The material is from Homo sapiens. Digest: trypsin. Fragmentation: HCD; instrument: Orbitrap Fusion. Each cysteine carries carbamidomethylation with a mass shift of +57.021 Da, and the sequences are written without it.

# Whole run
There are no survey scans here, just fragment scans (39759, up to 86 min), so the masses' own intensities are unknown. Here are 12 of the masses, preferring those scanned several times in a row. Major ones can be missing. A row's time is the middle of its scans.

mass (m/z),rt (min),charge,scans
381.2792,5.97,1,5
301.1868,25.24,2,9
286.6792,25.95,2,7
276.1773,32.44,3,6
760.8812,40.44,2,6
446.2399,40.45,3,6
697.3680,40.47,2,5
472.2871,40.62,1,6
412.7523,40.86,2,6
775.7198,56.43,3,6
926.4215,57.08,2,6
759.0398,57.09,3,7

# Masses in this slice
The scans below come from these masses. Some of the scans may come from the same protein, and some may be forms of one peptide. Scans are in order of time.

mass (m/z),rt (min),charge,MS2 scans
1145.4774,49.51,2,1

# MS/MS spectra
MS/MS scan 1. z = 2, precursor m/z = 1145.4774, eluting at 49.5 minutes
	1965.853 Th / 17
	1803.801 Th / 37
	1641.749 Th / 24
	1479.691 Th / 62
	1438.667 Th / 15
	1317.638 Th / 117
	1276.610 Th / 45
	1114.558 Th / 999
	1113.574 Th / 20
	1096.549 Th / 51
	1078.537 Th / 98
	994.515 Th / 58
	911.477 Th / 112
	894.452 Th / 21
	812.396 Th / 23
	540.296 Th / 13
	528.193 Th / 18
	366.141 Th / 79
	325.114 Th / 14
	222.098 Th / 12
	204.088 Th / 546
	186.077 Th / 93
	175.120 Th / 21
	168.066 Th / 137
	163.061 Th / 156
Identified fragments: 175.120 is y(1), 540.296 is y(4), 168.066 is HexNAc-2H2O oxonium, 186.077 is HexNAc-H2O oxonium, 204.088 is HexNAc oxonium, 366.141 is HexHexNAc oxonium, 528.193 is Hex2HexNAc oxonium, 911.477 is Y0, 1114.558 is Y1, 1317.638 is Y2, 1479.691 is Y3, 1641.749 is Y4, 1803.801 is Y5
Top candidate: N[+1378.4757]GSLFAFR
Posterior probability: 90%
Protein: Vitronectin (VTN, P04004)

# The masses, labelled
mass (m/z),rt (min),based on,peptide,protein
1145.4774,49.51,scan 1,N[+1378.4757]GSLFAFR,VTN